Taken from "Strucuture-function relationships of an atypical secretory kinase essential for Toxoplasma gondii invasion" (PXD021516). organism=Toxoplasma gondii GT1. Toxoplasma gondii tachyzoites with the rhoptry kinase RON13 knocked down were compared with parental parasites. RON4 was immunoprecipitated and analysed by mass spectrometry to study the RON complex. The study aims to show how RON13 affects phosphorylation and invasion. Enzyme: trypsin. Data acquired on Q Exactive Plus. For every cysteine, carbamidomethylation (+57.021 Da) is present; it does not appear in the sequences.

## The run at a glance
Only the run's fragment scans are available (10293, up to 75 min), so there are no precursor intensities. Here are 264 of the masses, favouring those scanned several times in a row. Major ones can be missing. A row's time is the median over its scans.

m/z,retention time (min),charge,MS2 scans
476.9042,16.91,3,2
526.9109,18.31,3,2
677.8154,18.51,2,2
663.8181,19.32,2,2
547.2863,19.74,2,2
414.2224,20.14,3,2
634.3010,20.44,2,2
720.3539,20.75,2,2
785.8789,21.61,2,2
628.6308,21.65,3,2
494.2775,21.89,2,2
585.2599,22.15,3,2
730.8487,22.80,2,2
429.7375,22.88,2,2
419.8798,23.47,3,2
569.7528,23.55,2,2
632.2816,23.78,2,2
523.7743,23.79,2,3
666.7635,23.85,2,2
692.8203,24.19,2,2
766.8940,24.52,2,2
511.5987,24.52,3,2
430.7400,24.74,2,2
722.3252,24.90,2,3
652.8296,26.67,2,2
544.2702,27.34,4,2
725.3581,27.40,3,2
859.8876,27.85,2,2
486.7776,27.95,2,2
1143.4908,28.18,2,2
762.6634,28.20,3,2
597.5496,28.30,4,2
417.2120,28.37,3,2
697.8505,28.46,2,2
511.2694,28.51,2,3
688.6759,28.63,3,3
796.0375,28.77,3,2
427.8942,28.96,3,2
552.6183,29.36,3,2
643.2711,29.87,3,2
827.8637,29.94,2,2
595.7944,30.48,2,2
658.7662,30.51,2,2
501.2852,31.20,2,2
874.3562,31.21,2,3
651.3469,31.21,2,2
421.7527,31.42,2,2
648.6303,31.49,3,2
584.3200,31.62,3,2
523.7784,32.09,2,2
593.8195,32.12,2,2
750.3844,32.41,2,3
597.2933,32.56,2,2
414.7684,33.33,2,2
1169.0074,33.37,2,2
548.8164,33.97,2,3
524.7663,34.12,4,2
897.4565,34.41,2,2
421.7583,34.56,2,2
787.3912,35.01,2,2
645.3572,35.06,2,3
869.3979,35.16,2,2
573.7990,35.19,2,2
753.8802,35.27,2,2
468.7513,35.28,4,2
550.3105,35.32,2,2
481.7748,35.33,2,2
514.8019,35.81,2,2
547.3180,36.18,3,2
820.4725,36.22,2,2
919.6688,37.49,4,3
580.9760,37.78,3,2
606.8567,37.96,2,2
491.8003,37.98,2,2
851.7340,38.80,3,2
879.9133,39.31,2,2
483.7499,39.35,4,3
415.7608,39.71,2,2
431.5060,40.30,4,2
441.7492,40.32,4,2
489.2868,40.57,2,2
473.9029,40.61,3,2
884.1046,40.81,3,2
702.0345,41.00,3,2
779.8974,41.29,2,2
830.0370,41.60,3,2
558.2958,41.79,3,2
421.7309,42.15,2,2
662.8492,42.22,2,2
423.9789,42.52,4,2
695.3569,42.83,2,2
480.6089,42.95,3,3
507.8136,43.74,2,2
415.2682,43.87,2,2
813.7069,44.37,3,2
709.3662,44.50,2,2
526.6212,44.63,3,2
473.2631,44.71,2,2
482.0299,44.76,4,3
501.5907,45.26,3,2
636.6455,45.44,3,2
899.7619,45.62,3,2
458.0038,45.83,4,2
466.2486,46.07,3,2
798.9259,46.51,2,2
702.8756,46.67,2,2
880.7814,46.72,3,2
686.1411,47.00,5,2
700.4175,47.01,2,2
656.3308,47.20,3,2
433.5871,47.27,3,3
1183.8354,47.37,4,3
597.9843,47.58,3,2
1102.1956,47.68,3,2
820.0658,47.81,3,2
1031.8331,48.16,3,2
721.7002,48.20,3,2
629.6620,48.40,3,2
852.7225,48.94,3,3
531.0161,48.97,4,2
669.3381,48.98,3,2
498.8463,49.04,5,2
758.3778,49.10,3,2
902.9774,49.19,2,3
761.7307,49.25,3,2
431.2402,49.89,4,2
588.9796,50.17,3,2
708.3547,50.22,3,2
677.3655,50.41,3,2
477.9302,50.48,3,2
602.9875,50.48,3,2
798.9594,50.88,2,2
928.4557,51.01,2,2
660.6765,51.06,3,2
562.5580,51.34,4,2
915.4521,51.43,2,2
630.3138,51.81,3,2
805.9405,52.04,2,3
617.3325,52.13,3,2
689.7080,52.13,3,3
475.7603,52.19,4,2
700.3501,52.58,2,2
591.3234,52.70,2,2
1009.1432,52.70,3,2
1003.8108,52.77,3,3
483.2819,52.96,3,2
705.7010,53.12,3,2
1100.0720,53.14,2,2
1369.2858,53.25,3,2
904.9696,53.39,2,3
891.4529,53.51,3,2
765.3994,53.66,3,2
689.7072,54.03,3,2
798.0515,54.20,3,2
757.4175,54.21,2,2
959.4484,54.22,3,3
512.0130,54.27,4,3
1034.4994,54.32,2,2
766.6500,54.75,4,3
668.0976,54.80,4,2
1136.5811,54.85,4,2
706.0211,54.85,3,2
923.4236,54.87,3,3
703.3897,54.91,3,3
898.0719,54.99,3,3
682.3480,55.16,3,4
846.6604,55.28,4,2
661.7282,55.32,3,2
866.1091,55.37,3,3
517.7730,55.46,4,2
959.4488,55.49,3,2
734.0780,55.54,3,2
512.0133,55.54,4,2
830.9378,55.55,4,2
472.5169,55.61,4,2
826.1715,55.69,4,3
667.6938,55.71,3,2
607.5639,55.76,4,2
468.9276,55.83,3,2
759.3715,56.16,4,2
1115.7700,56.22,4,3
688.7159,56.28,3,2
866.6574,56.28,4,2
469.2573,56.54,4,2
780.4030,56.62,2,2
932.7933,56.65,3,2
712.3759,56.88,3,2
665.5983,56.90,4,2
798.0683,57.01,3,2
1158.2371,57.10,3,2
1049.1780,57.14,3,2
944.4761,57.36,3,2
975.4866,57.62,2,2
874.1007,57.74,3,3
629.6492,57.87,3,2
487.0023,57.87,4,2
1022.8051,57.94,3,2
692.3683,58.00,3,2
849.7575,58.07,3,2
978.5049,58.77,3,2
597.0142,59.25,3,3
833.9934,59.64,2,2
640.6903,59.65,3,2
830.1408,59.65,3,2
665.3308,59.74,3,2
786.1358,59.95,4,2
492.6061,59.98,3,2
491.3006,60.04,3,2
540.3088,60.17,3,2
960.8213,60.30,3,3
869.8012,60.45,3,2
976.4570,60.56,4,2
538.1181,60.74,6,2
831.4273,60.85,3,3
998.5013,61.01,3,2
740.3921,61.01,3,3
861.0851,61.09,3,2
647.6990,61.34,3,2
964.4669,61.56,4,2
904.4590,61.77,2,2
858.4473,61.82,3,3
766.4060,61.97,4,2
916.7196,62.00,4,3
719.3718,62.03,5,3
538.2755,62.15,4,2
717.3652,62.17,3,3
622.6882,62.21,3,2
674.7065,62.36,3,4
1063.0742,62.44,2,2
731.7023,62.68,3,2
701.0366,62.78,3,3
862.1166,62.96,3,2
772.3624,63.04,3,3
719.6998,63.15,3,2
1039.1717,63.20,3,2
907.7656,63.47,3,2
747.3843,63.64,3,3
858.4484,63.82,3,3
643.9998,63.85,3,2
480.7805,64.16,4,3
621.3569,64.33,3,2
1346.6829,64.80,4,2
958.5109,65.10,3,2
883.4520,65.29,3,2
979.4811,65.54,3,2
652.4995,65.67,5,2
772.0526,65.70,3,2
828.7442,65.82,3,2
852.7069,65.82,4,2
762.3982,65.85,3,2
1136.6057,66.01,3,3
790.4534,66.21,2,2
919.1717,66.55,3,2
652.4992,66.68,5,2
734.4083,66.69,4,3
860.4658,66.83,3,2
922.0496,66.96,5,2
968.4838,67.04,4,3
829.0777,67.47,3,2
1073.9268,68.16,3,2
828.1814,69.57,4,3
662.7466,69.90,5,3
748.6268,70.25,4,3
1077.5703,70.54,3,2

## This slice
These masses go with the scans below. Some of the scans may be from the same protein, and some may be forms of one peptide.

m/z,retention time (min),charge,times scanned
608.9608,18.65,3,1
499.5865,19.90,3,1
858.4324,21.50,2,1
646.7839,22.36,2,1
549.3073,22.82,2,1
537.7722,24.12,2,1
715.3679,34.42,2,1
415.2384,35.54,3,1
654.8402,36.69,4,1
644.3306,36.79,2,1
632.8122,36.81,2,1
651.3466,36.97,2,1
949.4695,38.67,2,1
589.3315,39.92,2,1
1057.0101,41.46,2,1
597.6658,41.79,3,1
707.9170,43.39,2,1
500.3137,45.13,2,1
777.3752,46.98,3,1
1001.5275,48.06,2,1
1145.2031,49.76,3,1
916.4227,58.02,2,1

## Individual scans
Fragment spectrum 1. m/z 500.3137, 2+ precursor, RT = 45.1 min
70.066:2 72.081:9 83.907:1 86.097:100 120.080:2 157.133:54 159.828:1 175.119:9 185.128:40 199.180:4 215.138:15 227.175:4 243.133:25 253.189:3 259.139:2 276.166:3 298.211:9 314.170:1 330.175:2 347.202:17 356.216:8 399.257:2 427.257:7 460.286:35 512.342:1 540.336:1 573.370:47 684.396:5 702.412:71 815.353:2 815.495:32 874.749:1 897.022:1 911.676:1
Interpreted peaks: no ion series assigned
Proposed peptide: no reliable match

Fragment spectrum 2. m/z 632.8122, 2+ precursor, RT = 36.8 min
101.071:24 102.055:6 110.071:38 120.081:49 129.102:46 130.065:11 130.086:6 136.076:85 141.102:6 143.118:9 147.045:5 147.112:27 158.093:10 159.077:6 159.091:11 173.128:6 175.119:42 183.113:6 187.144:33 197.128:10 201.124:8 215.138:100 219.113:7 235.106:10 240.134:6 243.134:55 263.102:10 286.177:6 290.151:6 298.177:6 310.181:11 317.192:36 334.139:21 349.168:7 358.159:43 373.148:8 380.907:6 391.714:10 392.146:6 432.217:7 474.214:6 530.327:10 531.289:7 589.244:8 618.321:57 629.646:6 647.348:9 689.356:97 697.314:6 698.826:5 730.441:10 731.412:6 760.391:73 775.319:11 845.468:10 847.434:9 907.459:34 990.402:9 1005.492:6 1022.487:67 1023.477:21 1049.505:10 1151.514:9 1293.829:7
Interpreted peaks: 175.119 = y1+ +R; 317.192 = y3+ +AA; 432.217 = y4+ +D; 531.289 = y5+ +V; 618.321 = y6+ +S; 689.356 = y7+ +A; 760.391 = y8+ +A; 907.459 = y9+ +F; 1022.487 = y10+ +D; 1151.514 = y11+ +E; 243.134 = b2+ +LE; 358.159 = b3+ +D; 158.093 = y1-NH3+; 215.138 = a2+; 159.077 = int AS; 219.113 = int FA; 235.106 = int DF-CO; 263.102 = int DF; 290.151 = int FAA; 334.139 = int DFA; 392.146 = int EDF; 102.055 = imm. E; 120.081 = imm. F
Proposed peptide: LEDFAASVDAAR
Estimated confidence: 99%
Other possibilities: none
From: Clathrin heavy chain (TGGT1_290950, A0A125YSB0)

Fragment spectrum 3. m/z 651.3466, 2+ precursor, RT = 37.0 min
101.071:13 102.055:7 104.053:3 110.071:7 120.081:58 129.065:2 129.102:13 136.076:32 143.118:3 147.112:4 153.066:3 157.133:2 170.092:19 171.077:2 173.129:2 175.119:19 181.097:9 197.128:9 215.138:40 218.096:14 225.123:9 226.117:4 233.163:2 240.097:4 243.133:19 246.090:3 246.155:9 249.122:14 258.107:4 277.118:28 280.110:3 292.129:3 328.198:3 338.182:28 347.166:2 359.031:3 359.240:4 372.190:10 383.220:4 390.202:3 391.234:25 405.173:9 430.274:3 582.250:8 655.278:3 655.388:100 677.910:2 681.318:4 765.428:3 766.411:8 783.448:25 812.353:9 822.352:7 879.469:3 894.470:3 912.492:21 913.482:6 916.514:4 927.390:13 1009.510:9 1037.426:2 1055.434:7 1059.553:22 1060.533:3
Interpreted peaks: 175.119 = y1+ +R; 246.155 = y2+ +A; 359.240 = y3+ +L; 430.274 = y4+ +A; 655.388 = y6+ +PQ; 328.198 = y6++; 783.448 = y7+ +Q; 912.492 = y8+ +E; 1059.553 = y9+ +F; 243.133 = b2+ +EI; 390.202 = b3+ +F; 894.470 = y8-H2O+; 225.123 = b2-H2O+; 372.190 = b3-H2O+; 102.055 = a1+; 215.138 = a2+; 226.117 = int QP; 240.097 = int EQ-H2O; 249.122 = int FE-CO; 258.107 = int EQ; 277.118 = int FE; 405.173 = int FEQ; 101.071 = imm. Q; 120.081 = imm. F
Proposed peptide: EIFEQPQALAR
Estimated confidence: 99%
Other possibilities: none
From: glutamine--fructose-6-phosphate transaminase (isomerizing) (TGGT1_231350, S7V2L2)

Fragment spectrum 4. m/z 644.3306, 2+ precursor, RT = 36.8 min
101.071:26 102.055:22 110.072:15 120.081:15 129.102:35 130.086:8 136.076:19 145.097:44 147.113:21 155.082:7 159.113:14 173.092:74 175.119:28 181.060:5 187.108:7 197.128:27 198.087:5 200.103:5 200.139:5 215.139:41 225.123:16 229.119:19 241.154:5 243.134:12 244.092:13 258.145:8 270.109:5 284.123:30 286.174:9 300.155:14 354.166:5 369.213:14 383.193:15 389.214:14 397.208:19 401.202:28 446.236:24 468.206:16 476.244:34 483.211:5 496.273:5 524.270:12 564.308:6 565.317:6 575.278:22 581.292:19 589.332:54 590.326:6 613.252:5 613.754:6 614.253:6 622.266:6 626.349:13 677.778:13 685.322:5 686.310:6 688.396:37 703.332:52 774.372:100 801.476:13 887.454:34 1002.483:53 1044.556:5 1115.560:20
Interpreted peaks: 175.119 = y1+ +R; 446.236 = y4+ +AAE; 575.278 = y5+ +E; 703.332 = y6+ +Q; 774.372 = y7+ +A; 887.454 = y8+ +L; 1002.483 = y9+ +D; 1115.560 = y10+ +L; 173.092 = b2+ +TA; 286.174 = b3+ +L; 401.202 = b4+ +D; 685.322 = y6-H2O+; 686.310 = y6-NH3+; 155.082 = b2-H2O+; 383.193 = b4-H2O+; 496.273 = b5-H2O+; 145.097 = a2+; 200.103 = int AQ; 229.119 = int LD; 300.155 = int ALD; 101.071 = imm. Q; 102.055 = imm. E
Proposed peptide: TALDLAQEAAER
Estimated confidence: 99%
Other possibilities: none
From: Rhoptry neck protein RON9 (TGGT1_308810B, S7US41)

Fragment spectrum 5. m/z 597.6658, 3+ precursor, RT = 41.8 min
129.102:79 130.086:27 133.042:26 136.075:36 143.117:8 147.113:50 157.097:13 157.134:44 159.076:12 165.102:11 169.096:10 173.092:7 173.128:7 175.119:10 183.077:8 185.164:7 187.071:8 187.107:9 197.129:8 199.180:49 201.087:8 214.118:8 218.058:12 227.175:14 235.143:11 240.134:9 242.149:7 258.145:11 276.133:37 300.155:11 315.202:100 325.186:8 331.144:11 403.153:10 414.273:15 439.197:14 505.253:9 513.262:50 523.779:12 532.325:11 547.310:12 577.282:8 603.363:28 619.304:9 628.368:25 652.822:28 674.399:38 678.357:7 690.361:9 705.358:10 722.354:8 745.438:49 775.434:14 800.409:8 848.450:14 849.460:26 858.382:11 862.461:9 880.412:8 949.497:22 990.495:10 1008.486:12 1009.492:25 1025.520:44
Interpreted peaks: 147.113 = y1+ +K; 315.202 = y3+ +PA; 414.273 = y4+ +V; 628.368 = y6+ +DV; 775.434 = y7+ +F; 862.461 = y8+ +S; 949.497 = y9+ +S; 523.779 = y10++ +P; 169.096 = b2+ +AP; 532.325 = b5+ +IHL; 603.363 = b6+ +A; 674.399 = b7+ +A; 745.438 = b8+ +A; 129.102 = y1-H2O+; 130.086 = y1-NH3+; 678.357 = y14-NH3++; 214.118 = int AAA; 240.134 = int AAP
Proposed peptide: APIHLAAAPSSFDVVPAK
Estimated confidence: 99%
Other possibilities: none
From: Rhoptry neck protein RON9 (TGGT1_308810B, S7US41)

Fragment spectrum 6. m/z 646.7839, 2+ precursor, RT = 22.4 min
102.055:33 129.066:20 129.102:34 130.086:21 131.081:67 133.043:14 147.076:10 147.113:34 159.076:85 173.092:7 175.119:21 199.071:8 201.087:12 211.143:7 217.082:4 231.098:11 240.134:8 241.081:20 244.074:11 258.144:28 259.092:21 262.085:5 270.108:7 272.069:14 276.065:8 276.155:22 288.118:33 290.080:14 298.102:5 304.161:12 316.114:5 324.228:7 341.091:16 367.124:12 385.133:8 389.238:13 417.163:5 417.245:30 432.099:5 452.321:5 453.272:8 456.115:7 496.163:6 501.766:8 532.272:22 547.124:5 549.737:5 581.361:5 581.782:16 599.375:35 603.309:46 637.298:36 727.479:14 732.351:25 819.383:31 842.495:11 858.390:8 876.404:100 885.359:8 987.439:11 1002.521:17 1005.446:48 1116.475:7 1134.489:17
Interpreted peaks: 175.119 = y1+ +R; 304.161 = y2+ +E; 417.245 = y3+ +L; 532.272 = y4+ +D; 603.309 = y5+ +A; 732.351 = y6+ +E; 819.383 = y7+ +S; 876.404 = y8+ +G; 1005.446 = y9+ +E; 1134.489 = y10+ +E; 159.076 = b2+ +SA; 288.118 = b3+ +E; 417.163 = b4+ +E; 858.390 = y8-H2O+; 987.439 = y9-H2O+; 1116.475 = y10-H2O+; 270.108 = b3-H2O+; 131.081 = a2+; 173.092 = int AE-CO; 199.071 = int SE-H2O; 201.087 = int AE; 217.082 = int SE; 231.098 = int EE-CO; 241.081 = int EE-H2O; 259.092 = int EE; 298.102 = int EEG-H2O; 316.114 = int EEG; 102.055 = imm. E
Proposed peptide: SAEEGSEADLER
Estimated confidence: 99%
Other possibilities: none
From: Clathrin heavy chain (TGGT1_290950, A0A125YSB0)

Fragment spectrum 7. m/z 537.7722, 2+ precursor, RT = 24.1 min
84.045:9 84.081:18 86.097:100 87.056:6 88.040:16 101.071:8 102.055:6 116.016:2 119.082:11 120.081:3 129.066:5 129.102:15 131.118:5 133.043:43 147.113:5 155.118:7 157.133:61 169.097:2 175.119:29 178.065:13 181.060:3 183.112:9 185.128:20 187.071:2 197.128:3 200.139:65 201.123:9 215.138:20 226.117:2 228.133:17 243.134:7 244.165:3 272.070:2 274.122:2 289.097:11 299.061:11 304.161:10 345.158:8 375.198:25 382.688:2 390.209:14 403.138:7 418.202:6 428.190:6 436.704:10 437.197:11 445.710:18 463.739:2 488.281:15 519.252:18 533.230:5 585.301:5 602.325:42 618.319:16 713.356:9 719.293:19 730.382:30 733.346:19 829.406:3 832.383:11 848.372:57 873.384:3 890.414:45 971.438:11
Interpreted peaks: 175.119 = y1+ +R; 304.161 = y2+ +E; 375.198 = y3+ +A; 488.281 = y4+ +I; 602.325 = y5+ +N; 730.382 = y6+ +Q; 890.414 = y7+ +C; 445.710 = y7++; 185.128 = b2+ +AL; 345.158 = b3+ +C; 585.301 = y5-NH3+; 713.356 = y6-NH3+; 873.384 = y7-NH3+; 436.704 = y7-H2O++; 437.197 = y7-NH3++; 157.133 = a2+; 200.139 = int NI-CO; 228.133 = int NI; 274.122 = int LC; 289.097 = int CQ; 403.138 = int CQN; 84.045 = imm. E-H2O; 86.097 = imm. L/I; 87.056 = imm. N; 101.071 = imm. Q; 102.055 = imm. E; 133.043 = imm. C(cam)
Proposed peptide: ALCQNIAER
Estimated confidence: 99%
Other possibilities: none
From: glutamine--fructose-6-phosphate transaminase (isomerizing) (TGGT1_231350, S7V2L2)

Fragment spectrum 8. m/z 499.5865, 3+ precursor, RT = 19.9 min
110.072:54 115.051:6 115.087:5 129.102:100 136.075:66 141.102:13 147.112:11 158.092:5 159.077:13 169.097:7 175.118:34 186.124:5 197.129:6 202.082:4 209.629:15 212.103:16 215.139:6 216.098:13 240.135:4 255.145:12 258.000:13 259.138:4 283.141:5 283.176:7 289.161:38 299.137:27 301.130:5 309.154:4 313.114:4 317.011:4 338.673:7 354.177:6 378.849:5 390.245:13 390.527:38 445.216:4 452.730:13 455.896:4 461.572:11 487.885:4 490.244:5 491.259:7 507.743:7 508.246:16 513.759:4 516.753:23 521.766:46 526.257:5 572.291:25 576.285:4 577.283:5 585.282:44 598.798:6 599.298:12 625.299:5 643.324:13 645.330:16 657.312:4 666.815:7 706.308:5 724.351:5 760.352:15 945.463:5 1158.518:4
Interpreted peaks: 175.118 = y1+ +R; 289.161 = y2+ +N; 259.138 = y4++ +LD; 645.330 = y6+ +GA; 760.352 = y7+ +D; 945.463 = y9+ +GK; 521.766 = y10++ +P; 572.291 = y11++ +T; 643.324 = y13++ +AA; 461.572 = y14+++ +P; 115.051 = b2+ +GG; 212.103 = b3+ +P; 283.141 = b4+ +A; 354.177 = b5+ +A; 158.092 = y1-NH3+; 598.798 = y12-H2O++; 599.298 = y12-NH3++; 255.145 = a4+; 240.135 = int PAA; 283.176 = int PGK; 526.257 = int PGKDGA
Proposed peptide: GGPAATPGKDGALDNR
Estimated confidence: 99%
Other possibilities: none
From: Rhomboid-like protease 4 (ROM4, Q695T8)

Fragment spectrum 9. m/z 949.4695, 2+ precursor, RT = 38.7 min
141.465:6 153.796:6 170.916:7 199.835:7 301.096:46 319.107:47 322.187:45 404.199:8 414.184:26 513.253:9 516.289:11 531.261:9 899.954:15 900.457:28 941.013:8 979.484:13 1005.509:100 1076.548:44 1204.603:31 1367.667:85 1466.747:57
Interpreted peaks: 516.289 = y5+; 1005.509 = y9+; 1076.548 = y10+ +A; 1204.603 = y11+ +Q; 1367.667 = y12+ +Y; 1466.747 = y13+ +V; 319.107 = b3+ +CGT; 531.261 = b5+ +IV; 301.096 = b3-H2O+; 414.184 = b4-H2O+; 513.253 = b5-H2O+
Proposed peptide: CGTIVYQAPQTYGNLGR
Estimated confidence: 90%
Other possibilities: none
From: Rhomboid-like protease 4 (ROM4, Q695T8)

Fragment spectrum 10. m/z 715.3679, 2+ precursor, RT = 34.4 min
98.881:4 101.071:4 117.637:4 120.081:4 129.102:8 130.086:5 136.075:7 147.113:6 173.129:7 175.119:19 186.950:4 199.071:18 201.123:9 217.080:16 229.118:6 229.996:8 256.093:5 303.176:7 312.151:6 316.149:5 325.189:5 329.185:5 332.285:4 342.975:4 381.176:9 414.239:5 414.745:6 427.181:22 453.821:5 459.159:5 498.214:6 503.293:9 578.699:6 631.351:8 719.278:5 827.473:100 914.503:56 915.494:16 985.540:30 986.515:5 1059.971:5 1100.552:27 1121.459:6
Interpreted peaks: 175.119 = y1+ +R; 303.176 = y2+ +Q; 503.293 = y4+ +SL; 631.351 = y5+ +Q; 827.473 = y7+ +PV; 414.239 = y7++; 914.503 = y8+ +S; 985.540 = y9+ +A; 217.080 = b2+ +ES; 199.071 = b2-H2O+; 312.151 = b3-H2O+; 427.181 = b4-H2O+; 498.214 = b5-H2O+; 173.129 = int SL-CO; 201.123 = int SL; 229.118 = int LD; 316.149 = int SLD; 325.189 = int PVQ; 101.071 = imm. Q
Proposed peptide: ESLDASPVQSLQR
Estimated confidence: 99%
Other possibilities: none
From: mannosyl-oligosaccharide glucosidase (TGGT1_242020, S7URJ1)

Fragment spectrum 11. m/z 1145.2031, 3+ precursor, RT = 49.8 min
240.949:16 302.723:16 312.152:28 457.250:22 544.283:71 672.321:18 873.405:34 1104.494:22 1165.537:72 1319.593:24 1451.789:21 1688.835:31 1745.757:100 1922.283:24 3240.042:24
Interpreted peaks: 457.250 = y4+; 544.283 = y5+ +S; 1104.494 = y10+; 1319.593 = y13+ +GSA; 1745.757 = y18+; 873.405 = y18++; 1165.537 = b12+; 1688.835 = b17+; 672.321 = b14-H2O++; 312.152 = int PVD
Proposed peptide: ASFGTSAGDKGWPVDLVPNGSAGSAATSWDSPNAR
Estimated confidence: 60%
Other possibilities: none
From: Rhomboid-like protease 4 (ROM4, Q695T8), if the peptide is right

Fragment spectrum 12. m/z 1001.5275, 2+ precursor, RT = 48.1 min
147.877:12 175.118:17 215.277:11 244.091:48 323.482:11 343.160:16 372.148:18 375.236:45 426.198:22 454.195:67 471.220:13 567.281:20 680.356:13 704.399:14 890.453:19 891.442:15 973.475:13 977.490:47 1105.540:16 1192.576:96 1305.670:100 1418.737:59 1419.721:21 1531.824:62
Interpreted peaks: 175.118 = y1+ +R; 375.236 = y3+ +TV; 704.399 = y6+ +TLD; 890.453 = y8+ +GE; 977.490 = y9+ +S; 1105.540 = y10+ +Q; 1192.576 = y11+ +S; 1305.670 = y12+ +L; 1418.737 = y13+ +L; 1531.824 = y14+ +L; 244.091 = b2+ +QD; 372.148 = b4+ +AG; 471.220 = b5+ +V; 454.195 = b5-NH3+; 567.281 = b6-NH3+; 680.356 = b7-NH3+; 343.160 = int DAGV
Proposed peptide: QDAGVLLLSQSGETLDTVR
Estimated confidence: 99%
Other possibilities: none
From: glutamine--fructose-6-phosphate transaminase (isomerizing) (TGGT1_231350, S7V2L2)

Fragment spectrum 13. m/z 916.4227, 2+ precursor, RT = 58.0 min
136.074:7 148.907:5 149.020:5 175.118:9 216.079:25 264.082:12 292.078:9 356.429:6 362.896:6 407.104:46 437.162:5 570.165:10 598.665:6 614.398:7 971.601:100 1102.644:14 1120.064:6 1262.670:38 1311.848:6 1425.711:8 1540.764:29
Interpreted peaks: 175.118 = y1+ +R; 614.398 = y5+; 971.601 = y8+ +PFL; 1102.644 = y9+ +M; 1262.670 = y10+ +C; 1540.764 = y12+ +DY; 292.078 = b2+ +CM; 407.104 = b3+ +D; 570.165 = b4+ +Y; 264.082 = a2+; 136.074 = imm. Y
Proposed peptide: CMDYCMPFLIQVVR
Estimated confidence: 99%
Other possibilities: none
From: Clathrin heavy chain (TGGT1_290950, A0A125YSB0)

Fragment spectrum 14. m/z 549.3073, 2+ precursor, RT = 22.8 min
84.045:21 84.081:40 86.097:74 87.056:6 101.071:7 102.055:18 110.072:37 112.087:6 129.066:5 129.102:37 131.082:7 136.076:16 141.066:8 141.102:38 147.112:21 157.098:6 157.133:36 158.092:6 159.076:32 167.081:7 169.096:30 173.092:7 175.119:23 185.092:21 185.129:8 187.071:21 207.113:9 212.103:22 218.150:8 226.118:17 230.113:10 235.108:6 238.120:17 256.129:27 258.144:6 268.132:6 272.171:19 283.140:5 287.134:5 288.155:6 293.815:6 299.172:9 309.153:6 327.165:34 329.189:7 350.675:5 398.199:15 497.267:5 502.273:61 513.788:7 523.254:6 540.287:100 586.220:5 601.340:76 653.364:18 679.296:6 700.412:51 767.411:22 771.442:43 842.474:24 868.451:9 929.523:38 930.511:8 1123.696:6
Interpreted peaks: 175.119 = y1+ +R; 502.273 = y5+; 601.340 = y6+ +V; 700.412 = y7+ +V; 771.442 = y8+ +A; 842.474 = y9+ +A; 929.523 = y10+ +S; 513.788 = y11++ +P; 169.096 = b2+ +AP; 256.129 = b3+ +S; 327.165 = b4+ +A; 398.199 = b5+ +A; 497.267 = b6+ +V; 653.364 = b8+ +VG; 158.092 = y1-NH3+; 238.120 = b3-H2O+; 309.153 = b4-H2O+; 141.102 = a2+; 299.172 = a4+; 129.066 = int GA; 129.102 = int VG-CO; 131.082 = int SA-CO; 141.066 = int SA-H2O; 157.098 = int VG; 159.076 = int SA; 167.081 = int PS-H2O; 185.092 = int PS; 212.103 = int SAA-H2O; 230.113 = int SAA; 84.045 = imm. Q-NH3; 101.071 = imm. Q; 112.087 = imm. R-NH3
Proposed peptide: APSAAVVGAQAR
Estimated confidence: 99%
Other possibilities: none
From: Adapter-related protein (TGGT1_244290, S7UFM1)

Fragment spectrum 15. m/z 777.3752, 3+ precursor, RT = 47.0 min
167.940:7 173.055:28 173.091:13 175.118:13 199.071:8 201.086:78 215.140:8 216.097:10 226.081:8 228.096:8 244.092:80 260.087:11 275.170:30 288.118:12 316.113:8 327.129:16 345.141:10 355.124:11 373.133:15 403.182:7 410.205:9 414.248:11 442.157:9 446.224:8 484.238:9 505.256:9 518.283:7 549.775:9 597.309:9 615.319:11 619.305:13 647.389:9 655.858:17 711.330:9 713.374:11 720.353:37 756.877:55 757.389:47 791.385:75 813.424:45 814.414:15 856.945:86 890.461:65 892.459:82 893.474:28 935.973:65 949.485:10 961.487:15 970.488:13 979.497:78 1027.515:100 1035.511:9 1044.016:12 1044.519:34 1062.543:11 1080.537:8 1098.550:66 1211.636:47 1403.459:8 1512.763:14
Interpreted peaks: 275.170 = y3+ +GAK; 505.256 = y5+ +TE; 619.305 = y6+ +N; 720.353 = y7+ +T; 791.385 = y8+ +A; 890.461 = y9+ +V; 1027.515 = y10+ +H; 1098.550 = y11+ +A; 549.775 = y11++; 1211.636 = y12+ +L; 655.858 = y13++ +V; 713.374 = y14++ +D; 1512.763 = y15+ +S; 756.877 = y15++; 813.424 = y16++ +L; 856.945 = y17++ +S; 892.459 = y18++ +A; 935.973 = y19++ +S; 979.497 = y20++ +S; 1044.016 = y21++ +E; 173.055 = b2+ +GD; 244.092 = b3+ +A; 373.133 = b4+ +E; 1080.537 = y11-H2O+; 597.309 = y12-H2O++; 970.488 = y20-H2O++; 1035.511 = y21-NH3++; 226.081 = b3-H2O+; 355.124 = b4-H2O+; 442.157 = b5-H2O+; 216.097 = a3+; 345.141 = a4+; 173.091 = int AT; 201.086 = int AE; 288.118 = int AES; 316.113 = int DAE; 403.182 = int SLSD
Proposed peptide: GDAESSASLSDVLAHVATNTEGAK
Estimated confidence: 99%
Other possibilities: none
From: AP-1 complex subunit gamma (TGGT1_313670, S7UTL3)

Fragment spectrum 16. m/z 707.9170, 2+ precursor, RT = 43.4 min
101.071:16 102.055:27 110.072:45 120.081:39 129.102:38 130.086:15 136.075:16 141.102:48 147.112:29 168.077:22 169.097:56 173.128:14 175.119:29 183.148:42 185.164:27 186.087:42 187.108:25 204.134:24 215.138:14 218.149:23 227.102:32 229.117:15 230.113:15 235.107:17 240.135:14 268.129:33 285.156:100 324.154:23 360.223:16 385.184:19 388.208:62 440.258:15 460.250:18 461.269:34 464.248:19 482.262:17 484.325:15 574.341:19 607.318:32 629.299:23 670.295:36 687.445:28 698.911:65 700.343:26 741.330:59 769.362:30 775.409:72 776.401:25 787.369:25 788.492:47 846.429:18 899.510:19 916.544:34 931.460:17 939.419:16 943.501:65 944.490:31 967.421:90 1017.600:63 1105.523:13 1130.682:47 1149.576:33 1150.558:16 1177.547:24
Interpreted peaks: 147.112 = y1+ +K; 218.149 = y2+ +A; 360.223 = y4+ +AA; 461.269 = y5+ +T; 687.445 = y7+ +LL; 788.492 = y8+ +T; 916.544 = y9+ +Q; 1017.600 = y10+ +T; 1130.682 = y11+ +L; 186.087 = b2+ +QG; 285.156 = b3+ +V; 129.102 = y1-H2O+; 130.086 = y1-NH3+; 899.510 = y9-NH3+; 168.077 = b2-H2O+; 268.129 = b3-NH3+; 482.262 = b5-NH3+; 101.071 = a1+; 698.911 = parent-H2O++
Proposed peptide: QGVLTQTLLTAAAK
Estimated confidence: 99%
Other possibilities: none
From: AP-1 complex subunit gamma (TGGT1_313670, S7UTL3)

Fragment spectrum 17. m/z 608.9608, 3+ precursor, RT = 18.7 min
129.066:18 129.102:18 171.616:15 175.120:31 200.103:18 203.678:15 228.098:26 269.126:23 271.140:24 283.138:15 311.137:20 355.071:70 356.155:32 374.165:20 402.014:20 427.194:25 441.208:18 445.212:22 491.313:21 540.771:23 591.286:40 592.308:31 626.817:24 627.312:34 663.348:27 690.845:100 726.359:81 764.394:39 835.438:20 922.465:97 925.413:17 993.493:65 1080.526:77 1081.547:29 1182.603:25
Interpreted peaks: 175.120 = y1+ +R; 592.308 = y5+; 663.348 = y6+ +A; 764.394 = y7+ +T; 835.438 = y8+ +A; 922.465 = y9+ +S; 993.493 = y10+ +A; 1080.526 = y11+ +S; 540.771 = y11++; 591.286 = y12++ +T; 626.817 = y13++ +A; 690.845 = y15++ +GA; 726.359 = y16++ +A; 129.066 = b2+ +AG; 374.165 = b5+ +SSA; 445.212 = b6+ +A; 356.155 = b5-H2O+; 427.194 = b6-H2O+; 200.103 = int AAG; 271.140 = int AAGA
Proposed peptide: AGSSAAGAATSASATASSKDR
Estimated confidence: 99%
Other possibilities: none
From: Clathrin light chain (TGGT1_213030, S7UPA7)

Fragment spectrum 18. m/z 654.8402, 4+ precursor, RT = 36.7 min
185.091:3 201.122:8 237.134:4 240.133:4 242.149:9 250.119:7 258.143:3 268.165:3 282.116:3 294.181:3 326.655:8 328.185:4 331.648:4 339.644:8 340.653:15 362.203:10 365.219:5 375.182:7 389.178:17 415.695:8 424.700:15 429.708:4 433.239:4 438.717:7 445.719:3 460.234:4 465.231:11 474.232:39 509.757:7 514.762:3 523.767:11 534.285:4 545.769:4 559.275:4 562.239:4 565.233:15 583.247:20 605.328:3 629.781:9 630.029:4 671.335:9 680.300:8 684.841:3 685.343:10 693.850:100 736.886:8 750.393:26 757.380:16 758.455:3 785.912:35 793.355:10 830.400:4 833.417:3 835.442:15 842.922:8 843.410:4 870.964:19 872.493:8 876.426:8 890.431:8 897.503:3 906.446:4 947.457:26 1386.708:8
Interpreted peaks: 362.203 = y3+ +SQK; 433.239 = y4+ +A; 534.285 = y5+ +T; 605.328 = y6+ +A; 1386.708 = y13+; 693.850 = y13++; 750.393 = y14++ +I; 785.912 = y15++ +A; 870.964 = y17++ +AV; 282.116 = b3+ +GSH; 583.247 = b6+ +DSV; 680.300 = b7+ +P; 340.653 = b7++; 389.178 = b8++ +P; 876.426 = b9+ +V; 438.717 = b9++; 947.457 = b10+ +A; 474.232 = b10++; 523.767 = b11++ +V; 835.442 = b17++; 671.335 = b20+++ +EVN; 258.143 = y2-NH3+; 684.841 = y13-H2O++; 685.343 = y13-NH3++; 565.233 = b6-H2O+; 331.648 = b7-H2O++; 429.708 = b9-H2O++; 465.231 = b10-H2O++; 514.762 = b11-H2O++; 242.149 = int AVA; 268.165 = int PVA; 294.181 = int VPP; 365.219 = int PPVA
Proposed peptide: GSHDSVPPVAVAIPGREEVNATASQK
Estimated confidence: 99%
Other possibilities: none
From: Rhomboid-like protease 4 (ROM4, Q695T8)

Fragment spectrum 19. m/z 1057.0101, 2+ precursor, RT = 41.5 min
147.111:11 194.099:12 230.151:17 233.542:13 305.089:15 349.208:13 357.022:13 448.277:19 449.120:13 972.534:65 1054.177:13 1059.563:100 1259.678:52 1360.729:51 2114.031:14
Interpreted peaks: 147.111 = y1+ +K; 349.208 = y3+ +TT; 448.277 = y4+ +V; 972.534 = y9+; 1059.563 = y10+ +S; 1259.678 = y12+ +SI; 1360.729 = y13+ +T; 230.151 = y2-H2O+; 305.089 = int SCG
Proposed peptide: GYDSCGITSISPEGQLVTTK
Estimated confidence: 90%
Other possibilities: none
From: glutamine--fructose-6-phosphate transaminase (isomerizing) (TGGT1_231350, S7V2L2)

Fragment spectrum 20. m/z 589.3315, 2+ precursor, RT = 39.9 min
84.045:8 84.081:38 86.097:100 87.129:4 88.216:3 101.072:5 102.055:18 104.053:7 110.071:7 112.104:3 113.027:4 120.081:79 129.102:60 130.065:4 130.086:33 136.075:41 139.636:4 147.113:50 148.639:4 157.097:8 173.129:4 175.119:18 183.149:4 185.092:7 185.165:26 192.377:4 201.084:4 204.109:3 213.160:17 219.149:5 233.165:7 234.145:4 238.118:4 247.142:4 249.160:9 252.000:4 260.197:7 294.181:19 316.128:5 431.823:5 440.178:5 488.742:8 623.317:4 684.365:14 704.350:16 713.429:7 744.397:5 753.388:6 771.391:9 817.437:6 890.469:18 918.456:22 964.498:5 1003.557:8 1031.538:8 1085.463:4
Interpreted peaks: 147.113 = y1+ +K; 260.197 = y2+ +L; 684.365 = b6+; 771.391 = b7+ +S; 918.456 = b8+ +F; 1031.538 = b9+ +L; 129.102 = y1-H2O+; 130.086 = y1-NH3+; 753.388 = b7-H2O+; 890.469 = a8+; 1003.557 = a9+; 84.045 = imm. E-H2O; 84.081 = imm. K-NH3; 86.097 = imm. L/I; 102.055 = imm. E; 120.081 = imm. F
Proposed peptide: VRDAIESFLK
Estimated confidence: 90%
Other possibilities: none
From: Clathrin heavy chain (TGGT1_290950, A0A125YSB0)

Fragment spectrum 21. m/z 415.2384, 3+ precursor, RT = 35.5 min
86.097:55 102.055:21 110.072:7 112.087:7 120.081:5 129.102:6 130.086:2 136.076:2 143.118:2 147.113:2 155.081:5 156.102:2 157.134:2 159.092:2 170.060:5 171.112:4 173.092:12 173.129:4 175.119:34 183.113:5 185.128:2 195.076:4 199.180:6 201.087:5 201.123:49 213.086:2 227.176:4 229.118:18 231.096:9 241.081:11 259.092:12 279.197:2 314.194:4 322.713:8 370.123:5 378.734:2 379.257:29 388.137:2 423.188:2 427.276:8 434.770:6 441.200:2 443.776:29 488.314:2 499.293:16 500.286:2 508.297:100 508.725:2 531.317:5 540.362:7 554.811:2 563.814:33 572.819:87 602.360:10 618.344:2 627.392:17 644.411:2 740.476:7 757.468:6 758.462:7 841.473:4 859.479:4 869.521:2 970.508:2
Interpreted peaks: 175.119 = y1+ +R; 279.197 = y4++ +LLR; 322.713 = y5++ +S; 379.257 = y6++ +L; 443.776 = y7++ +E; 508.297 = y8++ +E; 572.819 = y9++ +E; 229.118 = b2+ +VE; 314.194 = y2-NH3+; 427.276 = y3-NH3+; 540.362 = y4-NH3+; 627.392 = y5-NH3+; 740.476 = y6-NH3+; 869.521 = y7-NH3+; 434.770 = y7-H2O++; 499.293 = y8-H2O++; 563.814 = y9-H2O++; 201.123 = a2+; 199.180 = int LL-CO; 227.176 = int LL; 231.096 = int EE-CO; 241.081 = int EE-H2O; 259.092 = int EE; 370.123 = int EEE-H2O; 388.137 = int EEE; 86.097 = imm. L/I; 102.055 = imm. E; 112.087 = imm. R-NH3
Proposed peptide: VEEELSLLRR
Estimated confidence: 99%
Other possibilities: none
From: Dense granule protein 3 (GRA3, B6KEU8)

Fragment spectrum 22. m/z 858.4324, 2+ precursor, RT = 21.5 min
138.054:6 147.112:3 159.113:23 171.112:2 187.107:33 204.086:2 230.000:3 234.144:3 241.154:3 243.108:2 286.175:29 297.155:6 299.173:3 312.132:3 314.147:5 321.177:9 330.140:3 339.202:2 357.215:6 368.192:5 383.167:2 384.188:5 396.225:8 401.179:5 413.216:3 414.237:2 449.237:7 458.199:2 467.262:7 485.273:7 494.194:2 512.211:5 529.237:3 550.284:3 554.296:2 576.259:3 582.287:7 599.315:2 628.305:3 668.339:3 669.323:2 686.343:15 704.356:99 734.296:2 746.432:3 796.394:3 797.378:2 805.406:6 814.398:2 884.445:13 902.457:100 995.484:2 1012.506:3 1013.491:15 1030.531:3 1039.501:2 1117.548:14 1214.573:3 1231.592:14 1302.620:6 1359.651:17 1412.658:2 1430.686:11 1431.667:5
Interpreted peaks: 147.112 = y1+ +K; 234.144 = y2+ +S; 321.177 = y3+ +S; 449.237 = y4+ +Q; 550.284 = y5+ +T; 704.356 = y7+ +PG; 805.406 = y8+ +T; 902.457 = y9+ +P; 1117.548 = y11+ +SQ; 1231.592 = y12+ +N; 1302.620 = y13+ +A; 1359.651 = y14+ +G; 1430.686 = y15+ +A; 187.107 = b2+ +SV; 286.175 = b3+ +V; 357.215 = b4+ +A; 414.237 = b5+ +G; 485.273 = b6+ +A; 599.315 = b7+ +N; 686.343 = b8+ +S; 814.398 = b9+ +Q; 1012.506 = b11+ +PT; 884.445 = y9-H2O+; 1013.491 = y10-NH3+; 1214.573 = y12-NH3+; 1412.658 = y15-H2O+; 339.202 = b4-H2O+; 396.225 = b5-H2O+; 467.262 = b6-H2O+; 582.287 = b7-NH3+; 668.339 = b8-H2O+; 669.323 = b8-NH3+; 796.394 = b9-H2O+; 797.378 = b9-NH3+; 995.484 = b11-NH3+; 159.113 = a2+; 171.112 = int VA; 243.108 = int GAN; 299.173 = int VAGA; 312.132 = int NSQ-H2O; 314.147 = int AGAN; 330.140 = int NSQ; 384.188 = int PGTQ; 401.179 = int ANSQ
Proposed peptide: SVVAGANSQPTPGTQSSK
Estimated confidence: 99%
Other possibilities: none
From: Rhomboid-like protease 4 (ROM4, Q695T8)

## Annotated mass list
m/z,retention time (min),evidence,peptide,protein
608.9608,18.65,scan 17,AGSSAAGAATSASATASSKDR,Clathrin light chain (S7UPA7)
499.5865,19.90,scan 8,GGPAATPGKDGALDNR,ROM4
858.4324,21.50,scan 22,SVVAGANSQPTPGTQSSK,ROM4
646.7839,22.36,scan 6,SAEEGSEADLER,Clathrin heavy chain (A0A125YSB0)
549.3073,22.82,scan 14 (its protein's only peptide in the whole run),APSAAVVGAQAR,Adapter-related protein (S7UFM1) (rests on one peptide)
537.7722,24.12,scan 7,ALCQNIAER,glutamine--fructose-6-phosphate transaminase (isomerizing) (S7V2L2)
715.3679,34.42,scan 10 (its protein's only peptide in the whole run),ESLDASPVQSLQR,mannosyl-oligosaccharide glucosidase (S7URJ1) (rests on one peptide)
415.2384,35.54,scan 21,VEEELSLLRR,GRA3
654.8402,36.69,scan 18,GSHDSVPPVAVAIPGREEVNATASQK,ROM4
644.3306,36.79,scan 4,TALDLAQEAAER,Rhoptry neck protein RON9 (S7US41)
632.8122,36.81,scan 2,LEDFAASVDAAR,Clathrin heavy chain (A0A125YSB0)
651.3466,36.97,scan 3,EIFEQPQALAR,glutamine--fructose-6-phosphate transaminase (isomerizing) (S7V2L2)
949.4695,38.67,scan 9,CGTIVYQAPQTYGNLGR,ROM4
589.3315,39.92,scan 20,VRDAIESFLK,Clathrin heavy chain (A0A125YSB0)
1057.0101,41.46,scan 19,GYDSCGITSISPEGQLVTTK,glutamine--fructose-6-phosphate transaminase (isomerizing) (S7V2L2)
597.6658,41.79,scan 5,APIHLAAAPSSFDVVPAK,Rhoptry neck protein RON9 (S7US41)
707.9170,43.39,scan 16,QGVLTQTLLTAAAK,AP-1 complex subunit gamma (S7UTL3)
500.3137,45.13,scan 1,no label,-
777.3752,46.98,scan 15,GDAESSASLSDVLAHVATNTEGAK,AP-1 complex subunit gamma (S7UTL3)
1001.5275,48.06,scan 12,QDAGVLLLSQSGETLDTVR,glutamine--fructose-6-phosphate transaminase (isomerizing) (S7V2L2)
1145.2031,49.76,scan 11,ASFGTSAGDKGWPVDLVPNGSAGSAATSWDSPNAR (uncertain),"ROM4, if the peptide is right"
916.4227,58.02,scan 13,CMDYCMPFLIQVVR,Clathrin heavy chain (A0A125YSB0)

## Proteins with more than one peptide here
- Scans 2, 6, 13 and 20: 4 peptides of Clathrin heavy chain (TGGT1_290950, A0A125YSB0). These scans cover residues 1120-1131, 1158-1167, 1273-1284 and 1630-1643 of its 1731 residues.
- Scans 3, 7, 12 and 19: 4 peptides of glutamine--fructose-6-phosphate transaminase (isomerizing) (TGGT1_231350, S7V2L2). These scans cover residues 276-295, 541-551, 628-646 and 742-750 of its 898 residues.
- Scans 4 and 5: 2 peptides of Rhoptry neck protein RON9 (TGGT1_308810B, S7US41). These scans cover residues 884-901 and 961-972 of its 1086 residues.
- Scans 8, 9, 18 and 22: 4 peptides of Rhomboid-like protease 4 (ROM4, Q695T8). These scans cover residues 64-123 and 609-625 of its 641 residues. Scan 11 may belong here too.
- Scans 15 and 16: 2 peptides of AP-1 complex subunit gamma (TGGT1_313670, S7UTL3). These scans cover residues 259-282 and 537-550 of its 1010 residues.